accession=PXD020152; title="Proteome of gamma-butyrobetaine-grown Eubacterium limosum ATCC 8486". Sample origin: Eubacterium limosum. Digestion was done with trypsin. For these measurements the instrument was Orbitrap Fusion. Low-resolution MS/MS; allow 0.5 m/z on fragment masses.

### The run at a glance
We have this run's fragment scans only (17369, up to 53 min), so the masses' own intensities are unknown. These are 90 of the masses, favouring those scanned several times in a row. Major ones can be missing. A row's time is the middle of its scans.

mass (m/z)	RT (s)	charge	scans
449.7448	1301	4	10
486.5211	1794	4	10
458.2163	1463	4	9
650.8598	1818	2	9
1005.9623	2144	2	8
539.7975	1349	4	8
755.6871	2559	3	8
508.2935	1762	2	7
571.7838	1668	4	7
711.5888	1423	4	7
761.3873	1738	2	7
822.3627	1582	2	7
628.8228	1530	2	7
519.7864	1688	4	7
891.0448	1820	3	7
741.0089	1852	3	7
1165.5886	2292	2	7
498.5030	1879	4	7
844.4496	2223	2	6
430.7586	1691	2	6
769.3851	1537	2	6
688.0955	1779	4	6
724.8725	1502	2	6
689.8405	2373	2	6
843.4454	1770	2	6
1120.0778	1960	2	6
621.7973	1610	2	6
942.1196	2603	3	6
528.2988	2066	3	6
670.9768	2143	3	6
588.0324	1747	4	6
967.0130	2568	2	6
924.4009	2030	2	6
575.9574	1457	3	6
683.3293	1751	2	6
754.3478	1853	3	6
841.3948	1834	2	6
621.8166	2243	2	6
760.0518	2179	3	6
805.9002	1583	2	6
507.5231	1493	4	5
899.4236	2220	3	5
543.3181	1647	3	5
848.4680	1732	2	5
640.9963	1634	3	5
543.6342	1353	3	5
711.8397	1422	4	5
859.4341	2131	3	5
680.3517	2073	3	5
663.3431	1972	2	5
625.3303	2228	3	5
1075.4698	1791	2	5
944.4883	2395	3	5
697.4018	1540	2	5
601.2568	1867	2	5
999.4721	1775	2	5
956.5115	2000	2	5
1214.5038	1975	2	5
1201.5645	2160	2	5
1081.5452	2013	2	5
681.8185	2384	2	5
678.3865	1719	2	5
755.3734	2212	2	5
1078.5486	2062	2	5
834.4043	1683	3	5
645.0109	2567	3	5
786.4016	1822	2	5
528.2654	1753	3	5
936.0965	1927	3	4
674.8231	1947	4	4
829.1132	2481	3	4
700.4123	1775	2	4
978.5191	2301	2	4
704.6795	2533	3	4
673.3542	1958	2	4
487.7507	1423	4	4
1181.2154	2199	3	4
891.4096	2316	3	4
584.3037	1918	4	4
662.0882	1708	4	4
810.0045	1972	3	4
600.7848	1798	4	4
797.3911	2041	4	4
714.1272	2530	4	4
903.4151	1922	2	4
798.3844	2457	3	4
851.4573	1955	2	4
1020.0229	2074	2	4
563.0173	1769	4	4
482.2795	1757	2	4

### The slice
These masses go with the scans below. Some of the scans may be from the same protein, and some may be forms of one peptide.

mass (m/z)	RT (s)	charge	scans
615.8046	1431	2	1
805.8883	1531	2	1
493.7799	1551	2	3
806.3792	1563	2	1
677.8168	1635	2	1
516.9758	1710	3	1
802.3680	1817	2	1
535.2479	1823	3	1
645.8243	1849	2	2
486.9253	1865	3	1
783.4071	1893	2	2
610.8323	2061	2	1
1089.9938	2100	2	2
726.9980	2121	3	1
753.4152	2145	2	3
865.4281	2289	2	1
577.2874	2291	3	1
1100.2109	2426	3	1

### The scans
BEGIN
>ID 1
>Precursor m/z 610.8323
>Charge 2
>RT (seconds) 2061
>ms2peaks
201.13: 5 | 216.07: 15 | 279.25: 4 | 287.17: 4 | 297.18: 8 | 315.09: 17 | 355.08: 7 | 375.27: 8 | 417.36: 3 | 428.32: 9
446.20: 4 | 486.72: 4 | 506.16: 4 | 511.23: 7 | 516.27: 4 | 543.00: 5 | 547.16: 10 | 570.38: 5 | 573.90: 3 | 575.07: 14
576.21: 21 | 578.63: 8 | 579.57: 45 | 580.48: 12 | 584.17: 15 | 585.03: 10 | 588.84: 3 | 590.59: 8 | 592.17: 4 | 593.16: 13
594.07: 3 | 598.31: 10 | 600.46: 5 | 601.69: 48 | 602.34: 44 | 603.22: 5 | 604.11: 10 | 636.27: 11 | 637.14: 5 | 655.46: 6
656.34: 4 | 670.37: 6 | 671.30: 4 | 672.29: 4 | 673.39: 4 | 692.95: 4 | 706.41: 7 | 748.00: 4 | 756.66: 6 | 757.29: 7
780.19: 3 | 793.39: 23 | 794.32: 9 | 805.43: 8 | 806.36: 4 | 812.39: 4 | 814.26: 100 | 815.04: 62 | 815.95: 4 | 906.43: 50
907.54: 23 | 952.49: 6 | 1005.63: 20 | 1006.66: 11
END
Explained peaks:
375.27 y3 +DLK
506.16 y4 +M
706.41 y6 +SL
793.39 y7 +S
906.43 y8 +I
1005.63 y9 +V
216.07 b2 +NT
315.09 b3 +V
428.32 b4 +I
297.18 b3-H2O
584.17 b6-H2O
287.17 a3
601.69 precursor-H2O++
794.32 y7 isotope
907.54 y8 isotope
1006.66 y9 isotope
Leading candidate: NTVISSLMDLK (confidence 99%)
Source protein: DUF362 domain-containing protein (PTZ04_16420, A0ABT5USB1)

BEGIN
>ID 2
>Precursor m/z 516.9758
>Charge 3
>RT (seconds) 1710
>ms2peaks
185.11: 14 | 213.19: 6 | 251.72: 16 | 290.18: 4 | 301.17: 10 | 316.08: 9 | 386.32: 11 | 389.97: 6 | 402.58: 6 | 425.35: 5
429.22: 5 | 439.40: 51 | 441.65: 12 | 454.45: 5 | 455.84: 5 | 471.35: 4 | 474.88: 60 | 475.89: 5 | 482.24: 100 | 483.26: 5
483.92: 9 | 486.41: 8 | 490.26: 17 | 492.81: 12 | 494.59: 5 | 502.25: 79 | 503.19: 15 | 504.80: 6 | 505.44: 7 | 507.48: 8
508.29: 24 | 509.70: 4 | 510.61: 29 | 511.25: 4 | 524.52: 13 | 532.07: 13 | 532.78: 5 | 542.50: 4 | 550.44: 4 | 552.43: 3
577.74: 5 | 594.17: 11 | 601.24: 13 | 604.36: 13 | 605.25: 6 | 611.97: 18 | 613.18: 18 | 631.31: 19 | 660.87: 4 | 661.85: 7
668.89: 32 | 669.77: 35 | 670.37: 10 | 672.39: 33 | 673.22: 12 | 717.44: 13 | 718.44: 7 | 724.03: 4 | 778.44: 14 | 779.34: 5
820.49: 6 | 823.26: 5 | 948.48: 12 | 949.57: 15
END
Explained peaks:
290.18 y2 +DR
502.25 y4 +PD
251.72 y4++
601.24 y5 +V
301.17 y5++
672.39 y6 +A
386.32 y7++ +V
668.89 y12++
213.19 b2 +VL
454.45 b4 +IK
778.44 b7 +PNL
389.97 b7++
439.40 b8++ +V
948.48 b9 +A
474.88 b9++
524.52 b10++ +V
185.11 a2
503.19 y4 isotope
673.22 y6 isotope
779.34 b7 isotope
Leading candidate: VLIKPNLVAVPDDR (confidence 99%)
Source protein: DUF362 domain-containing protein (PTZ04_16420, A0ABT5USB1)

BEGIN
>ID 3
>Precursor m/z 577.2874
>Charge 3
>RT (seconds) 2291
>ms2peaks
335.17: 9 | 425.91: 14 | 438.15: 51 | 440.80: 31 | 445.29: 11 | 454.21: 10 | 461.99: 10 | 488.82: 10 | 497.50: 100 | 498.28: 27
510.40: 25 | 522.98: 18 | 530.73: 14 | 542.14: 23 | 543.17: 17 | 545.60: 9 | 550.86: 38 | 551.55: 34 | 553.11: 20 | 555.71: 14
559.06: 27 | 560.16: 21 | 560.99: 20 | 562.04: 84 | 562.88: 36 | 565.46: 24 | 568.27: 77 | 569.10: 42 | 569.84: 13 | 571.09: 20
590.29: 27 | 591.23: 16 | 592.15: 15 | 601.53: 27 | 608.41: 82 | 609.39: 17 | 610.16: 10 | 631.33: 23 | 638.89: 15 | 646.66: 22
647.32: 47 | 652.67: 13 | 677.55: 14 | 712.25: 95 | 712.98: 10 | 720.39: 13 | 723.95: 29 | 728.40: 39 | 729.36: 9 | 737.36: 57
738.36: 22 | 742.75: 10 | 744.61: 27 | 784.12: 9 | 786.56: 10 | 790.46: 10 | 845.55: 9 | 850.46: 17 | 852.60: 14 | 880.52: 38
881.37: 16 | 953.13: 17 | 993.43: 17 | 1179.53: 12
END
Explained peaks:
438.15 y3 +YQK
551.55 y4 +L
608.41 y5 +G
737.36 y6 +E
850.46 y7 +L
425.91 y7++
880.52 b8
440.80 b8++
993.43 b9 +L
497.50 b9++
562.04 b10++ +E
1179.53 b11 +G
728.40 b13++ +LY
720.39 y6-NH3
590.29 b11++ or y5-H2O
609.39 y5 isotope
738.36 y6 isotope
881.37 b8 isotope
Leading candidate: QGMTLYDALEGLYQK (confidence 90%)
Source protein: Phosphoglucomutase (B2M23_05965, A0AAC9W2L6)

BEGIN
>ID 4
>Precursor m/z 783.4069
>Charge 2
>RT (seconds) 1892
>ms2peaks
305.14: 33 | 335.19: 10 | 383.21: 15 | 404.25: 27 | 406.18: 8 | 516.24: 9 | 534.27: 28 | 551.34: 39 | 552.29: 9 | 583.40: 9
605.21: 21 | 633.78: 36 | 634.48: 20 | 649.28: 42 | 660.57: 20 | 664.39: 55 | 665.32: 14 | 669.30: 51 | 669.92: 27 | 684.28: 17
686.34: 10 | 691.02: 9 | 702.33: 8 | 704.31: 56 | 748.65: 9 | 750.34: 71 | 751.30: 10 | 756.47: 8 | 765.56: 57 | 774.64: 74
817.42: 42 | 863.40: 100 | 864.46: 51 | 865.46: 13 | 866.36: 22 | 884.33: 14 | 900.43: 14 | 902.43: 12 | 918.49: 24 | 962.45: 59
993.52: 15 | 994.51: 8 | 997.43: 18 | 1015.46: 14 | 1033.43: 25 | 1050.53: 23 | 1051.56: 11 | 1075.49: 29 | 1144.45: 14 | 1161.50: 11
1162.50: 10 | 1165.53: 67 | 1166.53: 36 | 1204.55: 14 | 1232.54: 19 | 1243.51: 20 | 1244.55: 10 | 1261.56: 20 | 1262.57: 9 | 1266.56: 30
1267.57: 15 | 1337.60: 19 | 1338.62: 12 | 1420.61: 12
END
Explained peaks:
305.14 y3 +GTK
404.25 y4 +V
551.34 y5 +F
664.39 y6 +L
864.46 y8 +SI
993.52 y9 +E
1050.53 y10 +G
1165.53 y11 +N[+0.9840]
583.40 y11++
1266.56 y12 +T
633.78 y12++
1337.60 y13 +A
669.30 y13++
516.24 b5
702.33 b7 +GE
902.43 b9 +SI
1015.46 b10 +L
1261.56 b12 +FV
534.27 y5-NH3
383.21 b4-H2O
684.28 b7-H2O
884.33 b9-H2O
997.43 b10-H2O
1144.45 b11-H2O
1243.51 b12-H2O
774.64 precursor-H2O++
552.29 y5 isotope
665.32 y6 isotope
865.46 y8 isotope
994.51 y9 isotope
1051.56 y10 isotope
1166.53 y11 isotope
1262.57 b12 isotope
1267.57 y12 isotope
1338.62 y13 isotope
Leading candidate: EVATN[+0.9840]GESILFVGTK (confidence 99%)
Source protein: Small ribosomal subunit protein uS2 (rpsB, A0AAC9QWT2)

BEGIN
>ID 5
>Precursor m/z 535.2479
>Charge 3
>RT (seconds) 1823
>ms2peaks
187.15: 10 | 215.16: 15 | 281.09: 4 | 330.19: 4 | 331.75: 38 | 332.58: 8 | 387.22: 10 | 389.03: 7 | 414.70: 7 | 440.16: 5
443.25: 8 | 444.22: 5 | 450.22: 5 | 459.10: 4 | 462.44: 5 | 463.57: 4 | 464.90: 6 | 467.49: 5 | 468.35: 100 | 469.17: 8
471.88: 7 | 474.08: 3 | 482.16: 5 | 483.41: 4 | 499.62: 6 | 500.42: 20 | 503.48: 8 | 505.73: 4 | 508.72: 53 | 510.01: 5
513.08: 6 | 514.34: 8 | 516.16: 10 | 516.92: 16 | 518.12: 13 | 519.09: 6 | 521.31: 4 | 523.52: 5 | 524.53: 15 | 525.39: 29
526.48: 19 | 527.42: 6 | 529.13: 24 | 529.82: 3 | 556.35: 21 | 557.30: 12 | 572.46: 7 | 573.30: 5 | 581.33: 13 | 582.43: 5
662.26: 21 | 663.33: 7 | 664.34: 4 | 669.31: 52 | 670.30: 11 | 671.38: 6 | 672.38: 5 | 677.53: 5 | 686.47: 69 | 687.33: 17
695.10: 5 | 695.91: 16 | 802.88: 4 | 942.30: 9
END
Explained peaks:
450.22 y3 +C[+57.0215]DR
662.26 y5 +PD
331.75 y5++
468.35 y8++ +GTD
524.53 y9++ +I
581.33 y10++ +I
215.16 b2 +DV
330.19 b3 +D
443.25 b4 +I
556.35 b5 +I
669.31 b6 +I
942.30 b9 +GTD
471.88 b9++
686.47 y12-H2O++
187.15 a2
663.33 y5 isotope
670.30 b6 isotope
Leading candidate: DVDIIIGTDPDC[+57.0215]DR (confidence 99%)
Source protein: Phosphoglucomutase (B2M23_05965, A0AAC9W2L6)

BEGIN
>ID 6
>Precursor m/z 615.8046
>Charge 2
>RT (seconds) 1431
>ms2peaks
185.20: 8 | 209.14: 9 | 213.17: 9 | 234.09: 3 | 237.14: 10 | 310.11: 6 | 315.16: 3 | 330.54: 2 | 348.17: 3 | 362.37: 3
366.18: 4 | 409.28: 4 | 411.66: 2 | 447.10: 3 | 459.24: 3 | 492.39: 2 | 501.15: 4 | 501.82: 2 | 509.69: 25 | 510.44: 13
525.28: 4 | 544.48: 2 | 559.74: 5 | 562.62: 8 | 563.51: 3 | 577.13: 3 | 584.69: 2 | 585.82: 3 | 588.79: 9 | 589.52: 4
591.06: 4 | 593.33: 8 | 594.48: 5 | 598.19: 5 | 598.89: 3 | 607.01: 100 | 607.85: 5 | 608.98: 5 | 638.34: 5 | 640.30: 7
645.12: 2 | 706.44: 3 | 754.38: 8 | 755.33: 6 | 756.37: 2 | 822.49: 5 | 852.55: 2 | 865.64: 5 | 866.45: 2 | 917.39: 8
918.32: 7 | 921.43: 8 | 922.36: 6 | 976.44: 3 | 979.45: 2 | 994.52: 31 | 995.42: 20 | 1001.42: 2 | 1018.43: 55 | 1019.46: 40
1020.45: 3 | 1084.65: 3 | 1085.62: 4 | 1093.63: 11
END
Explained peaks:
234.09 y2 +SK
525.28 y4 +YQ
640.30 y5 +D
754.38 y6 +N
917.39 y7 +Y
1018.43 y8 +T
509.69 y8++
213.17 b2 +LV
706.44 b6
1084.65 b9 +YQS
1001.42 y8-NH3
979.45 b8-H2O
185.20 a2
607.01 precursor-H2O++
1019.46 y8 isotope
Leading candidate: LVTYNDYQSK (confidence 99%)
Source protein: Phosphoglucomutase (B2M23_05965, A0AAC9W2L6)

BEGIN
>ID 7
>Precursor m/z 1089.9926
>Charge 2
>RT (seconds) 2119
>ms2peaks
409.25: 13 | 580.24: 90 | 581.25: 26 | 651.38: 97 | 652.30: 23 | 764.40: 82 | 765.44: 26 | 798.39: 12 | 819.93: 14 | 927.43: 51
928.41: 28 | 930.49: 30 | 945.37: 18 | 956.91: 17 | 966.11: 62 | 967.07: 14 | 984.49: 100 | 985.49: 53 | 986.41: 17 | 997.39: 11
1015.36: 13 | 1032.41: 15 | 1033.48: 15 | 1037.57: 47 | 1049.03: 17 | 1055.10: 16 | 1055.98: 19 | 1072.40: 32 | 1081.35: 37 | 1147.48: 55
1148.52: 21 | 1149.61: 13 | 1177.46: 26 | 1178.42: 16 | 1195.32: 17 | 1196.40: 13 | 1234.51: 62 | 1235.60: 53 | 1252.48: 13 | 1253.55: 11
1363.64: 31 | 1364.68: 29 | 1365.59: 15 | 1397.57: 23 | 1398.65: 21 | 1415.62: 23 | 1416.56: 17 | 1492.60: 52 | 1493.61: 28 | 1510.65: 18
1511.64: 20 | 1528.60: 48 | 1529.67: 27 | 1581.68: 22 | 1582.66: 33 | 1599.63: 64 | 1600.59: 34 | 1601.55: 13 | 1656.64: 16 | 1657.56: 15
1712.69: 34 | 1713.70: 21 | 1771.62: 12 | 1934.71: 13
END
Explained peaks:
409.25 y3 +YAR
580.24 y5 +GN
651.38 y6 +A
764.40 y7 +L
927.43 y8 +Y
984.49 y9 +G
1147.48 y10 +Y
1234.51 y11 +S
1363.64 y12 +E
1492.60 y13 +E
1712.69 y15 +GY
930.49 y16++ +F
966.11 y17++ +A
945.37 b8
1032.41 b9 +S
1195.32 b10 +Y
1252.48 b11 +G
1415.62 b12 +Y
1528.60 b13 +L
1599.63 b14 +A
1656.64 b15 +G
956.91 y17-H2O++
798.39 b7-H2O
1177.46 b10-H2O
1397.57 b12-H2O
1510.65 b13-H2O
1581.68 b14-H2O
1081.35 precursor-H2O++
581.25 y5 isotope
652.30 y6 isotope
765.44 y7 isotope
928.41 y8 isotope
985.49 y9 isotope
1148.52 y10 isotope
1178.42 b10-H2O isotope
1196.40 b10 isotope
1235.60 y11 isotope
1253.55 b11 isotope
1364.68 y12 isotope
1398.65 b12-H2O isotope
1416.56 b12 isotope
1493.61 y13 isotope
1529.67 b13 isotope
1600.59 b14 isotope
1657.56 b15 isotope
1713.70 y15 isotope
Leading candidate: TFAFGYEESYGYLAGNYAR (confidence 99%)
Source protein: Phosphoglucomutase (B2M23_05965, A0AAC9W2L6)

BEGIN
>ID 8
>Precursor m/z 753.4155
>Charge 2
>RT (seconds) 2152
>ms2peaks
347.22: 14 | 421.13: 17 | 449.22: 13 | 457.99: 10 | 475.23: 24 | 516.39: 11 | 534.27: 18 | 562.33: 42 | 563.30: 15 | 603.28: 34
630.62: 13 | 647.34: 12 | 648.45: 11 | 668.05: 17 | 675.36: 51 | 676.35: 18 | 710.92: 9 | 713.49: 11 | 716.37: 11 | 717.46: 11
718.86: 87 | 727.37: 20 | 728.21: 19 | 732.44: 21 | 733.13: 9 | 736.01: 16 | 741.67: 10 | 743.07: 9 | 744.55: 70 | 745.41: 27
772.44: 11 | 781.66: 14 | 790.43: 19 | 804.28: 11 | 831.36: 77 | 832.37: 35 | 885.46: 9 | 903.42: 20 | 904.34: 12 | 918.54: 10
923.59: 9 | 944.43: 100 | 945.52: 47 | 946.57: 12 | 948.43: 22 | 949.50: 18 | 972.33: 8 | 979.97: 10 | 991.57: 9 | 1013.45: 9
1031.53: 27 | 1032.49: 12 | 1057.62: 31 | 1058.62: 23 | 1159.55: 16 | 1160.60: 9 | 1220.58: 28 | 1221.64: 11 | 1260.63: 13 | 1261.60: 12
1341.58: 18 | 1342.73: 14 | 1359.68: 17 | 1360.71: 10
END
Explained peaks:
347.22 y3 +TVK
475.23 y4 +Q
603.28 y5 +Q
716.37 y6 +L
831.36 y7 +D
944.43 y8 +I
1057.62 y9 +I
1220.58 y10 +Y
449.22 b4
562.33 b5 +I
675.36 b6 +I
790.43 b7 +D
903.42 b8 +L
1031.53 b9 +Q
1159.55 b10 +Q
1260.63 b11 +T
1359.68 b12 +V
885.46 b8-H2O
1013.45 b9-H2O
1341.58 b12-H2O
421.13 a4
534.27 a5
647.34 a6
744.55 precursor-H2O++
563.30 b5 isotope
676.35 b6 isotope
832.37 y7 isotope
904.34 b8 isotope
945.52 y8 isotope
1032.49 b9 isotope
1058.62 y9 isotope
1160.60 b10 isotope
1221.64 y10 isotope
1261.60 b11 isotope
1342.73 b12-H2O isotope
1360.71 b12 isotope
Leading candidate: N[+0.9840]GIYIIDLQQTVK (confidence 95%)
Source protein: Small ribosomal subunit protein uS2 (rpsB, A0AAC9QWT2)

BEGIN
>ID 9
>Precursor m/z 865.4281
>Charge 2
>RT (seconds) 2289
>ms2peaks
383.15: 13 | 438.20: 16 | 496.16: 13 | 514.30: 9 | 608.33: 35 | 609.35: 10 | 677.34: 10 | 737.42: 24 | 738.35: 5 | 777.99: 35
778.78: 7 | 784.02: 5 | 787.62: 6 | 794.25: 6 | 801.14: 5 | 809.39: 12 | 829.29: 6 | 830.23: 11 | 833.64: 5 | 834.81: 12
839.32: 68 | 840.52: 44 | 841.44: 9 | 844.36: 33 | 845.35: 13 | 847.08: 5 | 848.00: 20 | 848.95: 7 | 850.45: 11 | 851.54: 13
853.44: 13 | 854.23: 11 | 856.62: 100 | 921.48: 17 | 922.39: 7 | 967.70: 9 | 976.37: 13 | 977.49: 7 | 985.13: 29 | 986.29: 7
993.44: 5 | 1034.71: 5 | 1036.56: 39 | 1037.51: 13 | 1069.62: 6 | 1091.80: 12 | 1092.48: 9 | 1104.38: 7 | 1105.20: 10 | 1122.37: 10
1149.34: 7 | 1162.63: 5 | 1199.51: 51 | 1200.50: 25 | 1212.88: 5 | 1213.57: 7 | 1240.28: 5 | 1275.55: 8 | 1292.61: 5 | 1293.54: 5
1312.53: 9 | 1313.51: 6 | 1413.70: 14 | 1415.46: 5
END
The same neutral mass as scan 3, at another charge and at about the same time. Shared peaks include that scan's b9, y3, y5, y6 and y7.
Explained peaks:
438.20 y3 +YQK
608.33 y5 +GL
737.42 y6 +E
850.45 y7 +L
921.48 y8 +A
1036.56 y9 +D
1199.51 y10 +Y
1312.53 y11 +L
1413.70 y12 +T
809.39 b7
993.44 b9 +AL
1122.37 b10 +E
1292.61 b12 +GL
514.30 b5-NH3
677.34 b6-NH3
976.37 b9-NH3
1104.38 b10-H2O
1162.63 b11-NH3
1275.55 b12-NH3
856.62 precursor-H2O++
609.35 y5 isotope
738.35 y6 isotope
922.39 y8 isotope
977.49 b9-NH3 isotope
1037.51 y9 isotope
1200.50 y10 isotope
1293.54 b12 isotope
1313.51 y11 isotope
Leading candidate: QGMTLYDALEGLYQK (confidence 99%)
Source protein: Phosphoglucomutase (B2M23_05965, A0AAC9W2L6)

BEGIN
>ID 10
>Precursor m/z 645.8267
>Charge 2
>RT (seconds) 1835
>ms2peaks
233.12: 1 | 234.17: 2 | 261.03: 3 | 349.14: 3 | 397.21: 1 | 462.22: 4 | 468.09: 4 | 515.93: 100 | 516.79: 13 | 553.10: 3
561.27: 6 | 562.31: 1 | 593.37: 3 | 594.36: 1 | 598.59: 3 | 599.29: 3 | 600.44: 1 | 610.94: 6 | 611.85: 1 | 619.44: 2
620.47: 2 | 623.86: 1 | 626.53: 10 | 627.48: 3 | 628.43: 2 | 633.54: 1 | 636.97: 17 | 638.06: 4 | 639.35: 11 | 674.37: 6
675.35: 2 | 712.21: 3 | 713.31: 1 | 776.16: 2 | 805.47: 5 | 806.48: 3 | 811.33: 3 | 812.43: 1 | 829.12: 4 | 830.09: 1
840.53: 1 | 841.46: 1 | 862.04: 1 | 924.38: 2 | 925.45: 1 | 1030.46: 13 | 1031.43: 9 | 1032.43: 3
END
Explained peaks:
349.14 y3 +DSK
462.22 y4 +I
561.27 y5 +V
674.37 y6 +I
805.47 y7 +M
1030.46 y10 +PGA
515.93 y10++
261.03 b2 +EM
468.09 b5-H2O
599.29 b6-H2O
712.21 b7-H2O
811.33 b8-H2O
636.97 precursor-H2O++
562.31 y5 isotope
600.44 b6-H2O isotope
675.35 y6 isotope
713.31 b7-H2O isotope
806.48 y7 isotope
812.43 b8-H2O isotope
1031.43 y10 isotope
Leading candidate: EMPGAMIVIDSK (confidence 99%)
Source protein: Small ribosomal subunit protein uS2 (rpsB, A0AAC9QWT2)

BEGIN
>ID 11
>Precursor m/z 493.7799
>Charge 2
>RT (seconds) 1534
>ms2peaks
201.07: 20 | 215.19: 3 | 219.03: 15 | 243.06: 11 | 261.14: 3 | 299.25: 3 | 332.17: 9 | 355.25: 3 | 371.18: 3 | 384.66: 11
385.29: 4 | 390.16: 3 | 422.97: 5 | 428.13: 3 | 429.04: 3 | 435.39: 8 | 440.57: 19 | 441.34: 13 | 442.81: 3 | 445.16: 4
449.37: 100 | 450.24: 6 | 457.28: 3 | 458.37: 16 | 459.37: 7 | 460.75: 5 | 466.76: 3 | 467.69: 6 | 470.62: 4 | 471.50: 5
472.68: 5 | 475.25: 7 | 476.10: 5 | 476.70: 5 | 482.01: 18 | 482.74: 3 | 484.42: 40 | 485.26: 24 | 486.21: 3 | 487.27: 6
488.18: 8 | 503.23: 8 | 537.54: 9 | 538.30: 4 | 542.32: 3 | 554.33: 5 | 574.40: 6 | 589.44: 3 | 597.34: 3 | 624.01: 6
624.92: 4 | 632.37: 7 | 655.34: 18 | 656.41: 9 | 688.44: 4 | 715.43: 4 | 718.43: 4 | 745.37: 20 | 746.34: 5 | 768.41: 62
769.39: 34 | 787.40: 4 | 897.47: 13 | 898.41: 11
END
Explained peaks:
219.03 y2 +EA
332.17 y3 +I
445.16 y4 +I
787.40 y7 +VNE
299.25 b3 +KAV
542.32 b5 +NE
655.34 b6 +I
768.41 b7 +I
384.66 b7++
897.47 b8 +E
449.37 b8++
201.07 y2-H2O
484.42 precursor-H2O++
656.41 b6 isotope
769.39 b7 isotope
Leading candidate: KAVNEIIEA (confidence 99%)
Source protein: Phosphoglucomutase (B2M23_05965, A0AAC9W2L6)

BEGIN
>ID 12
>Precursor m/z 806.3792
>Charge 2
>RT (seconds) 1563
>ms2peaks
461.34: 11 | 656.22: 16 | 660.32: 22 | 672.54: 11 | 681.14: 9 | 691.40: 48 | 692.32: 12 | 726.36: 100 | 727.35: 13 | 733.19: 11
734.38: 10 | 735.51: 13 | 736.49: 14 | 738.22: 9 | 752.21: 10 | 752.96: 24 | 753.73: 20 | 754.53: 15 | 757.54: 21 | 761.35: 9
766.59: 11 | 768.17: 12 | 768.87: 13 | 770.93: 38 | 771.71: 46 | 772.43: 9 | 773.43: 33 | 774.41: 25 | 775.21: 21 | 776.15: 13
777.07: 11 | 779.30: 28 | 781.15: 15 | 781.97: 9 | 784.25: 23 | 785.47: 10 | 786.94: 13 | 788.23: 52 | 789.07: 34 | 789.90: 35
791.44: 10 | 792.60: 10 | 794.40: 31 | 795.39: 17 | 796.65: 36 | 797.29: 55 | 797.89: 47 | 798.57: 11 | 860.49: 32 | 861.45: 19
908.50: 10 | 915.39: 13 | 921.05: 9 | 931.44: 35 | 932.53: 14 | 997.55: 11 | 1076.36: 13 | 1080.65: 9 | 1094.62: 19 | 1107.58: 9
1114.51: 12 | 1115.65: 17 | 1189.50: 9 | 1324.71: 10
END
Explained peaks:
461.34 y4
660.32 y6 +QA
773.43 y7 +I
860.49 y8 +S
931.44 y9 +A
1094.62 y10 +Y
1324.71 y12 +N[+0.9840]D
691.40 y13++ +G
681.14 b6
752.21 b7 +A
797.29 precursor-H2O++
861.45 y8 isotope
932.53 y9 isotope
Leading candidate: TEGN[+0.9840]DYASIQASVQK (confidence 95%)
Source protein: DUF362 domain-containing protein (PTZ04_16420, A0ABT5USB1)

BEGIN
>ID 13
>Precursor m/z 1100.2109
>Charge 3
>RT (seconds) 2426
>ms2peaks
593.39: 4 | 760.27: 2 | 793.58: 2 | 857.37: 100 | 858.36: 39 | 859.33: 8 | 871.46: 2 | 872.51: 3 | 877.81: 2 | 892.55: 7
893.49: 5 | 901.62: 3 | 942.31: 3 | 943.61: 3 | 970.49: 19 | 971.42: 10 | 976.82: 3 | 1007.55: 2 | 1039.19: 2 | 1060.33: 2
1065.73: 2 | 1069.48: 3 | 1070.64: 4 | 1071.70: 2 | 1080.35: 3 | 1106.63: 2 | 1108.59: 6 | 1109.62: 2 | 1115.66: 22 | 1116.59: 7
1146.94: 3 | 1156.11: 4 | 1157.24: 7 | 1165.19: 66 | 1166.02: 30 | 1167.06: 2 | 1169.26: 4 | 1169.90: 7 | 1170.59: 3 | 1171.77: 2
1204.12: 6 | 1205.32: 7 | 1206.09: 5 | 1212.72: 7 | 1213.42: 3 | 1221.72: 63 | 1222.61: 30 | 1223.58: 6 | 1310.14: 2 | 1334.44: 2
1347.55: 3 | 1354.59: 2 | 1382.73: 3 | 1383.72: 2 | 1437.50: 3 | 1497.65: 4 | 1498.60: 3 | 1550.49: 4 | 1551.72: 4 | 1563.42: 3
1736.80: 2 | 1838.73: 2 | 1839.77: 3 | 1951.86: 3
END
Explained peaks:
760.27 y7
857.37 y8 +P
970.49 y9 +I
1069.48 y10 +V
1347.55 y12 +DY
901.62 y16++
1039.19 y18++ +C[+57.0215]D
1204.12 y21++ +DTN
593.39 b6
793.58 b8 +SI
892.55 b9 +V
1007.55 b10 +D
1108.59 b11 +T
1382.73 b13 +NC[+57.0215]
1951.86 b18
1115.66 b20++ +DY
1165.19 b21++ +V
1221.72 b22++ +I
1156.11 b21-H2O++
1212.72 b22-H2O++
858.36 y8 isotope
971.42 y9 isotope
1109.62 b11 isotope
1383.72 b13 isotope
Leading candidate: LGIPIVSIVDTNC[+57.0215]DPDEIDYVIPGNDDAIR (confidence 99%)
Source protein: Small ribosomal subunit protein uS2 (rpsB, A0AAC9QWT2)

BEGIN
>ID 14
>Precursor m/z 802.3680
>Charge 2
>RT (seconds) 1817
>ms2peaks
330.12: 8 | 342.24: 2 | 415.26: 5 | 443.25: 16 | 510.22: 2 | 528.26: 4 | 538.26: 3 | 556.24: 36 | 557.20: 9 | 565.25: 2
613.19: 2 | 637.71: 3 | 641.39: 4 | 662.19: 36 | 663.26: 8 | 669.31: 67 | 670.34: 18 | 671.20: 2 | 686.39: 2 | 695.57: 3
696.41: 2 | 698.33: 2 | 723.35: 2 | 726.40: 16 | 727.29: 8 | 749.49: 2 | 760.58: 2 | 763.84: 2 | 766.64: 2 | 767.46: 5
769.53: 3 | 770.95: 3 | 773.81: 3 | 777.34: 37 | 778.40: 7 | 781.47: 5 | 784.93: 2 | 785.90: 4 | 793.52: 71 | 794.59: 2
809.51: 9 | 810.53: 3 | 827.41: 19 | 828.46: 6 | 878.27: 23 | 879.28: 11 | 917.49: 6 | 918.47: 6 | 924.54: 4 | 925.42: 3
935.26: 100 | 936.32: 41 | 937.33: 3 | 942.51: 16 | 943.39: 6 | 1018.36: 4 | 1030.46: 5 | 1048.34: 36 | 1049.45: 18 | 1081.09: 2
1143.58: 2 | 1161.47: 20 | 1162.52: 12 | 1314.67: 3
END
The same neutral mass as scan 5, at another charge and at about the same time. Recurring here: scan 5's b3, b4, b5, b6, b9 and y5.
Explained peaks:
565.25 y4
662.19 y5 +P
777.34 y6 +D
878.27 y7 +T
935.26 y8 +G
1048.34 y9 +I
1161.47 y10 +I
637.71 y11++ +I
330.12 b3 +DVD
443.25 b4 +I
556.24 b5 +I
669.31 b6 +I
726.40 b7 +G
827.41 b8 +T
942.51 b9 +D
1314.67 b12 +PDC[+57.0215]
1030.46 y9-H2O
538.26 b5-H2O
809.51 b8-H2O
924.54 b9-H2O
415.26 a4
528.26 a5
641.39 a6
793.52 precursor-H2O++
557.20 b5 isotope
663.26 y5 isotope
670.34 b6 isotope
727.29 b7 isotope
778.40 y6 isotope
810.53 b8-H2O isotope
828.46 b8 isotope
879.28 y7 isotope
936.32 y8 isotope
943.39 b9 isotope
1049.45 y9 isotope
1162.52 y10 isotope
Leading candidate: DVDIIIGTDPDC[+57.0215]DR (confidence 99%)
Source protein: Phosphoglucomutase (B2M23_05965, A0AAC9W2L6)

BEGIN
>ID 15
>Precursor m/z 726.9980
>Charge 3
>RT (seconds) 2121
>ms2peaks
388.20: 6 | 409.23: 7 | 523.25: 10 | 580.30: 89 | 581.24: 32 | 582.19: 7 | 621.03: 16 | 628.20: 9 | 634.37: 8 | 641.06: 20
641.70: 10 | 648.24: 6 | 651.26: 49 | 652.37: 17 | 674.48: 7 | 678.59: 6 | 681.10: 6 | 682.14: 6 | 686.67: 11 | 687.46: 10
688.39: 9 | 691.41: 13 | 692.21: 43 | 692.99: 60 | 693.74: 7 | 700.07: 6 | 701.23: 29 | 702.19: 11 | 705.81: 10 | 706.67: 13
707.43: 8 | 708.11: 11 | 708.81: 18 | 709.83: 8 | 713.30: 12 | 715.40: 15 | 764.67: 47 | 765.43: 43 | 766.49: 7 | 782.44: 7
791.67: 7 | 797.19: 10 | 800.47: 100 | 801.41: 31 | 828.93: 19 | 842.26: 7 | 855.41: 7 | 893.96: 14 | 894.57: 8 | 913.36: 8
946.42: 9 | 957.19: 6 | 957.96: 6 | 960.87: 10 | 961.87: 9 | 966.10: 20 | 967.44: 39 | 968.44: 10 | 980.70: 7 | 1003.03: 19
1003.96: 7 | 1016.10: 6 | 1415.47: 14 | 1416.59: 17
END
Same neutral mass as scan 7, at another charge and at about the same time. The peaks in common include scan 7's b12, y3, y5, y6 and y17++.
Explained peaks:
409.23 y3 +YAR
523.25 y4 +N
580.30 y5 +G
651.26 y6 +A
966.10 y17++
1415.47 b12
708.11 b12++
800.47 b14++ +LA
967.44 b17++ +GNY
1003.03 b18++ +A
634.37 y6-NH3
764.67 b13++ or y7
581.24 y5 isotope
652.37 y6 isotope
Leading candidate: TFAFGYEESYGYLAGNYAR (confidence 90%)
Source protein: Phosphoglucomutase (B2M23_05965, A0AAC9W2L6)

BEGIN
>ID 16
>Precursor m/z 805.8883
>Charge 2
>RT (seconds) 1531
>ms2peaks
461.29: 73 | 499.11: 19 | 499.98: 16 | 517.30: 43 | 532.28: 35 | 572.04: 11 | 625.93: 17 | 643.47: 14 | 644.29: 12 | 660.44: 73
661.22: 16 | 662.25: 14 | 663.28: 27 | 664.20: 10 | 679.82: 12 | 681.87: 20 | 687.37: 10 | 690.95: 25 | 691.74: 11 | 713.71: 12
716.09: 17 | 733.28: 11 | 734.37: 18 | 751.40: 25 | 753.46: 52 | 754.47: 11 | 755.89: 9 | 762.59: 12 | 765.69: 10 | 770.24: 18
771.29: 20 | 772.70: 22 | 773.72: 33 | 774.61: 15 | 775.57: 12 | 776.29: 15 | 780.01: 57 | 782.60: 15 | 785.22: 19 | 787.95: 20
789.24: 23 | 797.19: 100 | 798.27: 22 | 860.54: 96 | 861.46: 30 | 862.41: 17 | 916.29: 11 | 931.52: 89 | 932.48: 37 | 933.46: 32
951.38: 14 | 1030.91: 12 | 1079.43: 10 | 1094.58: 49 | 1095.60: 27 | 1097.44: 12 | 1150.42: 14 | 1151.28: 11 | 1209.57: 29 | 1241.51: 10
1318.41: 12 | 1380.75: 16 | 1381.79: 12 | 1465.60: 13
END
Against scan 12, the neutral mass is about 0.98 Da lighter. Recurring here: scan 12's y4, y6, y7, y8, y9, y10 and y13++.
Explained peaks:
461.29 y4
532.28 y5 +A
660.44 y6 +Q
773.72 y7 +I
860.54 y8 +S
931.52 y9 +A
1094.58 y10 +Y
1209.57 y11 +D
1380.75 y13 +GN
690.95 y13++
517.30 b5
751.40 b7 +YA
951.38 b9 +SI
1079.43 b10 +Q
1150.42 b11 +A
643.47 y6-NH3
499.11 b5-H2O
663.28 b6-NH3
733.28 b7-H2O
734.37 b7-NH3
797.19 precursor-H2O++
664.20 b6-NH3 isotope
774.61 y7 isotope
861.46 y8 isotope
932.48 y9 isotope
1095.60 y10 isotope
1151.28 b11 isotope
1381.79 y13 isotope
Leading candidate: TEGNDYASIQASVQK (confidence 99%)
Source protein: DUF362 domain-containing protein (PTZ04_16420, A0ABT5USB1)

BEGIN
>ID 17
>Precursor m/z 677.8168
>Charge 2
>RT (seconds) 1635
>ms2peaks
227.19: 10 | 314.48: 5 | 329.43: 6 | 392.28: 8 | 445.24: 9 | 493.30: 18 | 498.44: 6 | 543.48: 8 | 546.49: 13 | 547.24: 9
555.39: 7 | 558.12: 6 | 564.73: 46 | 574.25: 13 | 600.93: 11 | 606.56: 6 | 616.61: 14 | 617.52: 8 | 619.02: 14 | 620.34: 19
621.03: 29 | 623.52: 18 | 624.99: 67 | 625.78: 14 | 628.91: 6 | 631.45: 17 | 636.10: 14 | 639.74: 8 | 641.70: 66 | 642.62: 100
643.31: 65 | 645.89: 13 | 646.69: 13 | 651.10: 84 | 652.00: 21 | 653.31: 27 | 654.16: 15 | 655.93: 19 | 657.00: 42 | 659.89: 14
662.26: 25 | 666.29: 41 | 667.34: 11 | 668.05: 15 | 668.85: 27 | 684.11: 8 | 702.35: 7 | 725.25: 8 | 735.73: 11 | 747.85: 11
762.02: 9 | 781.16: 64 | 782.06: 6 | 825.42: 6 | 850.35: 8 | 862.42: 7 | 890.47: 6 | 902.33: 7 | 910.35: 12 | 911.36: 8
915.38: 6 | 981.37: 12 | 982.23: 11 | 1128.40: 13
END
Explained peaks:
392.28 y3 +GC[+57.0215]R
493.30 y4 +T
653.31 y5 +C[+57.0215]
781.16 y7 +GA
910.35 y8 +E
981.37 y9 +A
1128.40 y10 +F
564.73 y10++
227.19 b2 +LI
445.24 b4 +FA
574.25 b5 +E
631.45 b6 +G
702.35 b7 +A
862.42 b8 +C[+57.0215]
546.49 a5
668.85 precursor-H2O++
654.16 y5 isotope
782.06 y7 isotope
911.36 y8 isotope
Leading candidate: LIFAEGAC[+57.0215]TGC[+57.0215]R (confidence 99%)
Source protein: DUF362 domain-containing protein (PTZ04_16420, A0ABT5USB1)

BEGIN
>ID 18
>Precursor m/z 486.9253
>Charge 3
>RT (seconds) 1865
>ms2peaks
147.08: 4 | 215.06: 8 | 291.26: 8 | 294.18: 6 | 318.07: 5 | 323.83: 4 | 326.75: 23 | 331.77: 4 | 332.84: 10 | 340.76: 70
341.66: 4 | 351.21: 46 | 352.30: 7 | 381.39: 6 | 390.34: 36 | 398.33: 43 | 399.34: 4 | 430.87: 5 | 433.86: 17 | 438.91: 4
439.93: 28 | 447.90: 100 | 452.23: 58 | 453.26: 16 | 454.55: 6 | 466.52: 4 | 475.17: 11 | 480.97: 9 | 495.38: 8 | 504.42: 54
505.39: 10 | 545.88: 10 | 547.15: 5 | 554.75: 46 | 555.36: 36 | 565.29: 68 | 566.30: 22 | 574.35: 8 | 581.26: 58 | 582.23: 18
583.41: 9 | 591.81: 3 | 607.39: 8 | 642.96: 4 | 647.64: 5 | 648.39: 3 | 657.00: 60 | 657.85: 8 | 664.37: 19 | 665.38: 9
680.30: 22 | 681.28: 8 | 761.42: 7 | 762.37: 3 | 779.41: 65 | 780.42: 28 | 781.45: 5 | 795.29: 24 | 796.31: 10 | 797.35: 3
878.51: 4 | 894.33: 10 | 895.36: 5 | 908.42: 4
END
Explained peaks:
147.08 y1 +K
294.18 y2 +F
351.21 y3 +G
452.23 y4 +T
565.29 y5 +L
664.37 y6 +V
332.84 y6++
779.41 y7 +D
390.34 y7++
878.51 y8 +V
439.93 y8++
581.26 b6
291.26 b6++
680.30 b7 +V
340.76 b7++
795.29 b8 +D
398.33 b8++
894.33 b9 +V
447.90 b9++
504.42 b10++ +L
554.75 b11++ +T
657.00 b13++ +GF
761.42 y7-H2O
495.38 b10-H2O++
545.88 b11-H2O++
574.35 b12-H2O++
352.30 y3 isotope
453.26 y4 isotope
566.30 y5 isotope
582.23 b6 isotope
665.38 y6 isotope
681.28 b7 isotope
780.42 y7 isotope
796.31 b8 isotope
895.36 b9 isotope
Leading candidate: SHGAEVVDVLTGFK (confidence 99%)
Source protein: Phosphoglucomutase (B2M23_05965, A0AAC9W2L6)

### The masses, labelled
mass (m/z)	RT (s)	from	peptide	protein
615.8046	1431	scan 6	LVTYNDYQSK	Phosphoglucomutase (A0AAC9W2L6)
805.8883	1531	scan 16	TEGNDYASIQASVQK	DUF362 domain-containing protein (A0ABT5USB1)
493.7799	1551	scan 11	KAVNEIIEA	Phosphoglucomutase (A0AAC9W2L6)
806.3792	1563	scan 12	TEGN[+0.9840]DYASIQASVQK	DUF362 domain-containing protein (A0ABT5USB1)
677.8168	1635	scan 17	LIFAEGAC[+57.0215]TGC[+57.0215]R	DUF362 domain-containing protein (A0ABT5USB1)
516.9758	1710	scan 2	VLIKPNLVAVPDDR	DUF362 domain-containing protein (A0ABT5USB1)
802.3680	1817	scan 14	DVDIIIGTDPDC[+57.0215]DR	Phosphoglucomutase (A0AAC9W2L6)
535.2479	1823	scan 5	DVDIIIGTDPDC[+57.0215]DR	Phosphoglucomutase (A0AAC9W2L6)
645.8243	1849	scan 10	EMPGAMIVIDSK	rpsB
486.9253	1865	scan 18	SHGAEVVDVLTGFK	Phosphoglucomutase (A0AAC9W2L6)
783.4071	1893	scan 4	EVATN[+0.9840]GESILFVGTK	rpsB
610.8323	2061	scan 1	NTVISSLMDLK	DUF362 domain-containing protein (A0ABT5USB1)
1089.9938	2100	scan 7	TFAFGYEESYGYLAGNYAR	Phosphoglucomutase (A0AAC9W2L6)
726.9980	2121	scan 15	TFAFGYEESYGYLAGNYAR	Phosphoglucomutase (A0AAC9W2L6)
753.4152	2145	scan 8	N[+0.9840]GIYIIDLQQTVK	rpsB
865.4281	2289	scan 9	QGMTLYDALEGLYQK	Phosphoglucomutase (A0AAC9W2L6)
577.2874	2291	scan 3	QGMTLYDALEGLYQK	Phosphoglucomutase (A0AAC9W2L6)
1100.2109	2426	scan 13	LGIPIVSIVDTNC[+57.0215]DPDEIDYVIPGNDDAIR	rpsB

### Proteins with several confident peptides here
- Scans 1, 2, 12, 16 and 17: 4 peptides of DUF362 domain-containing protein (PTZ04_16420, A0ABT5USB1). These scans cover residues 9-23, 41-54 and 296-318 of its 401 residues.
- Scans 3, 5, 6, 7, 9, 11, 14, 15 and 18: 6 peptides of Phosphoglucomutase (B2M23_05965, A0AAC9W2L6). These scans cover residues 291-304, 361-374, 390-408, 429-443, 485-494 and 559-567 of its 567 residues.
- Scans 4, 8, 10 and 13: 4 peptides of Small ribosomal subunit protein uS2 (rpsB, A0AAC9QWT2). These scans cover residues 36-48, 59-73, 156-167 and 179-208 of its 259 residues.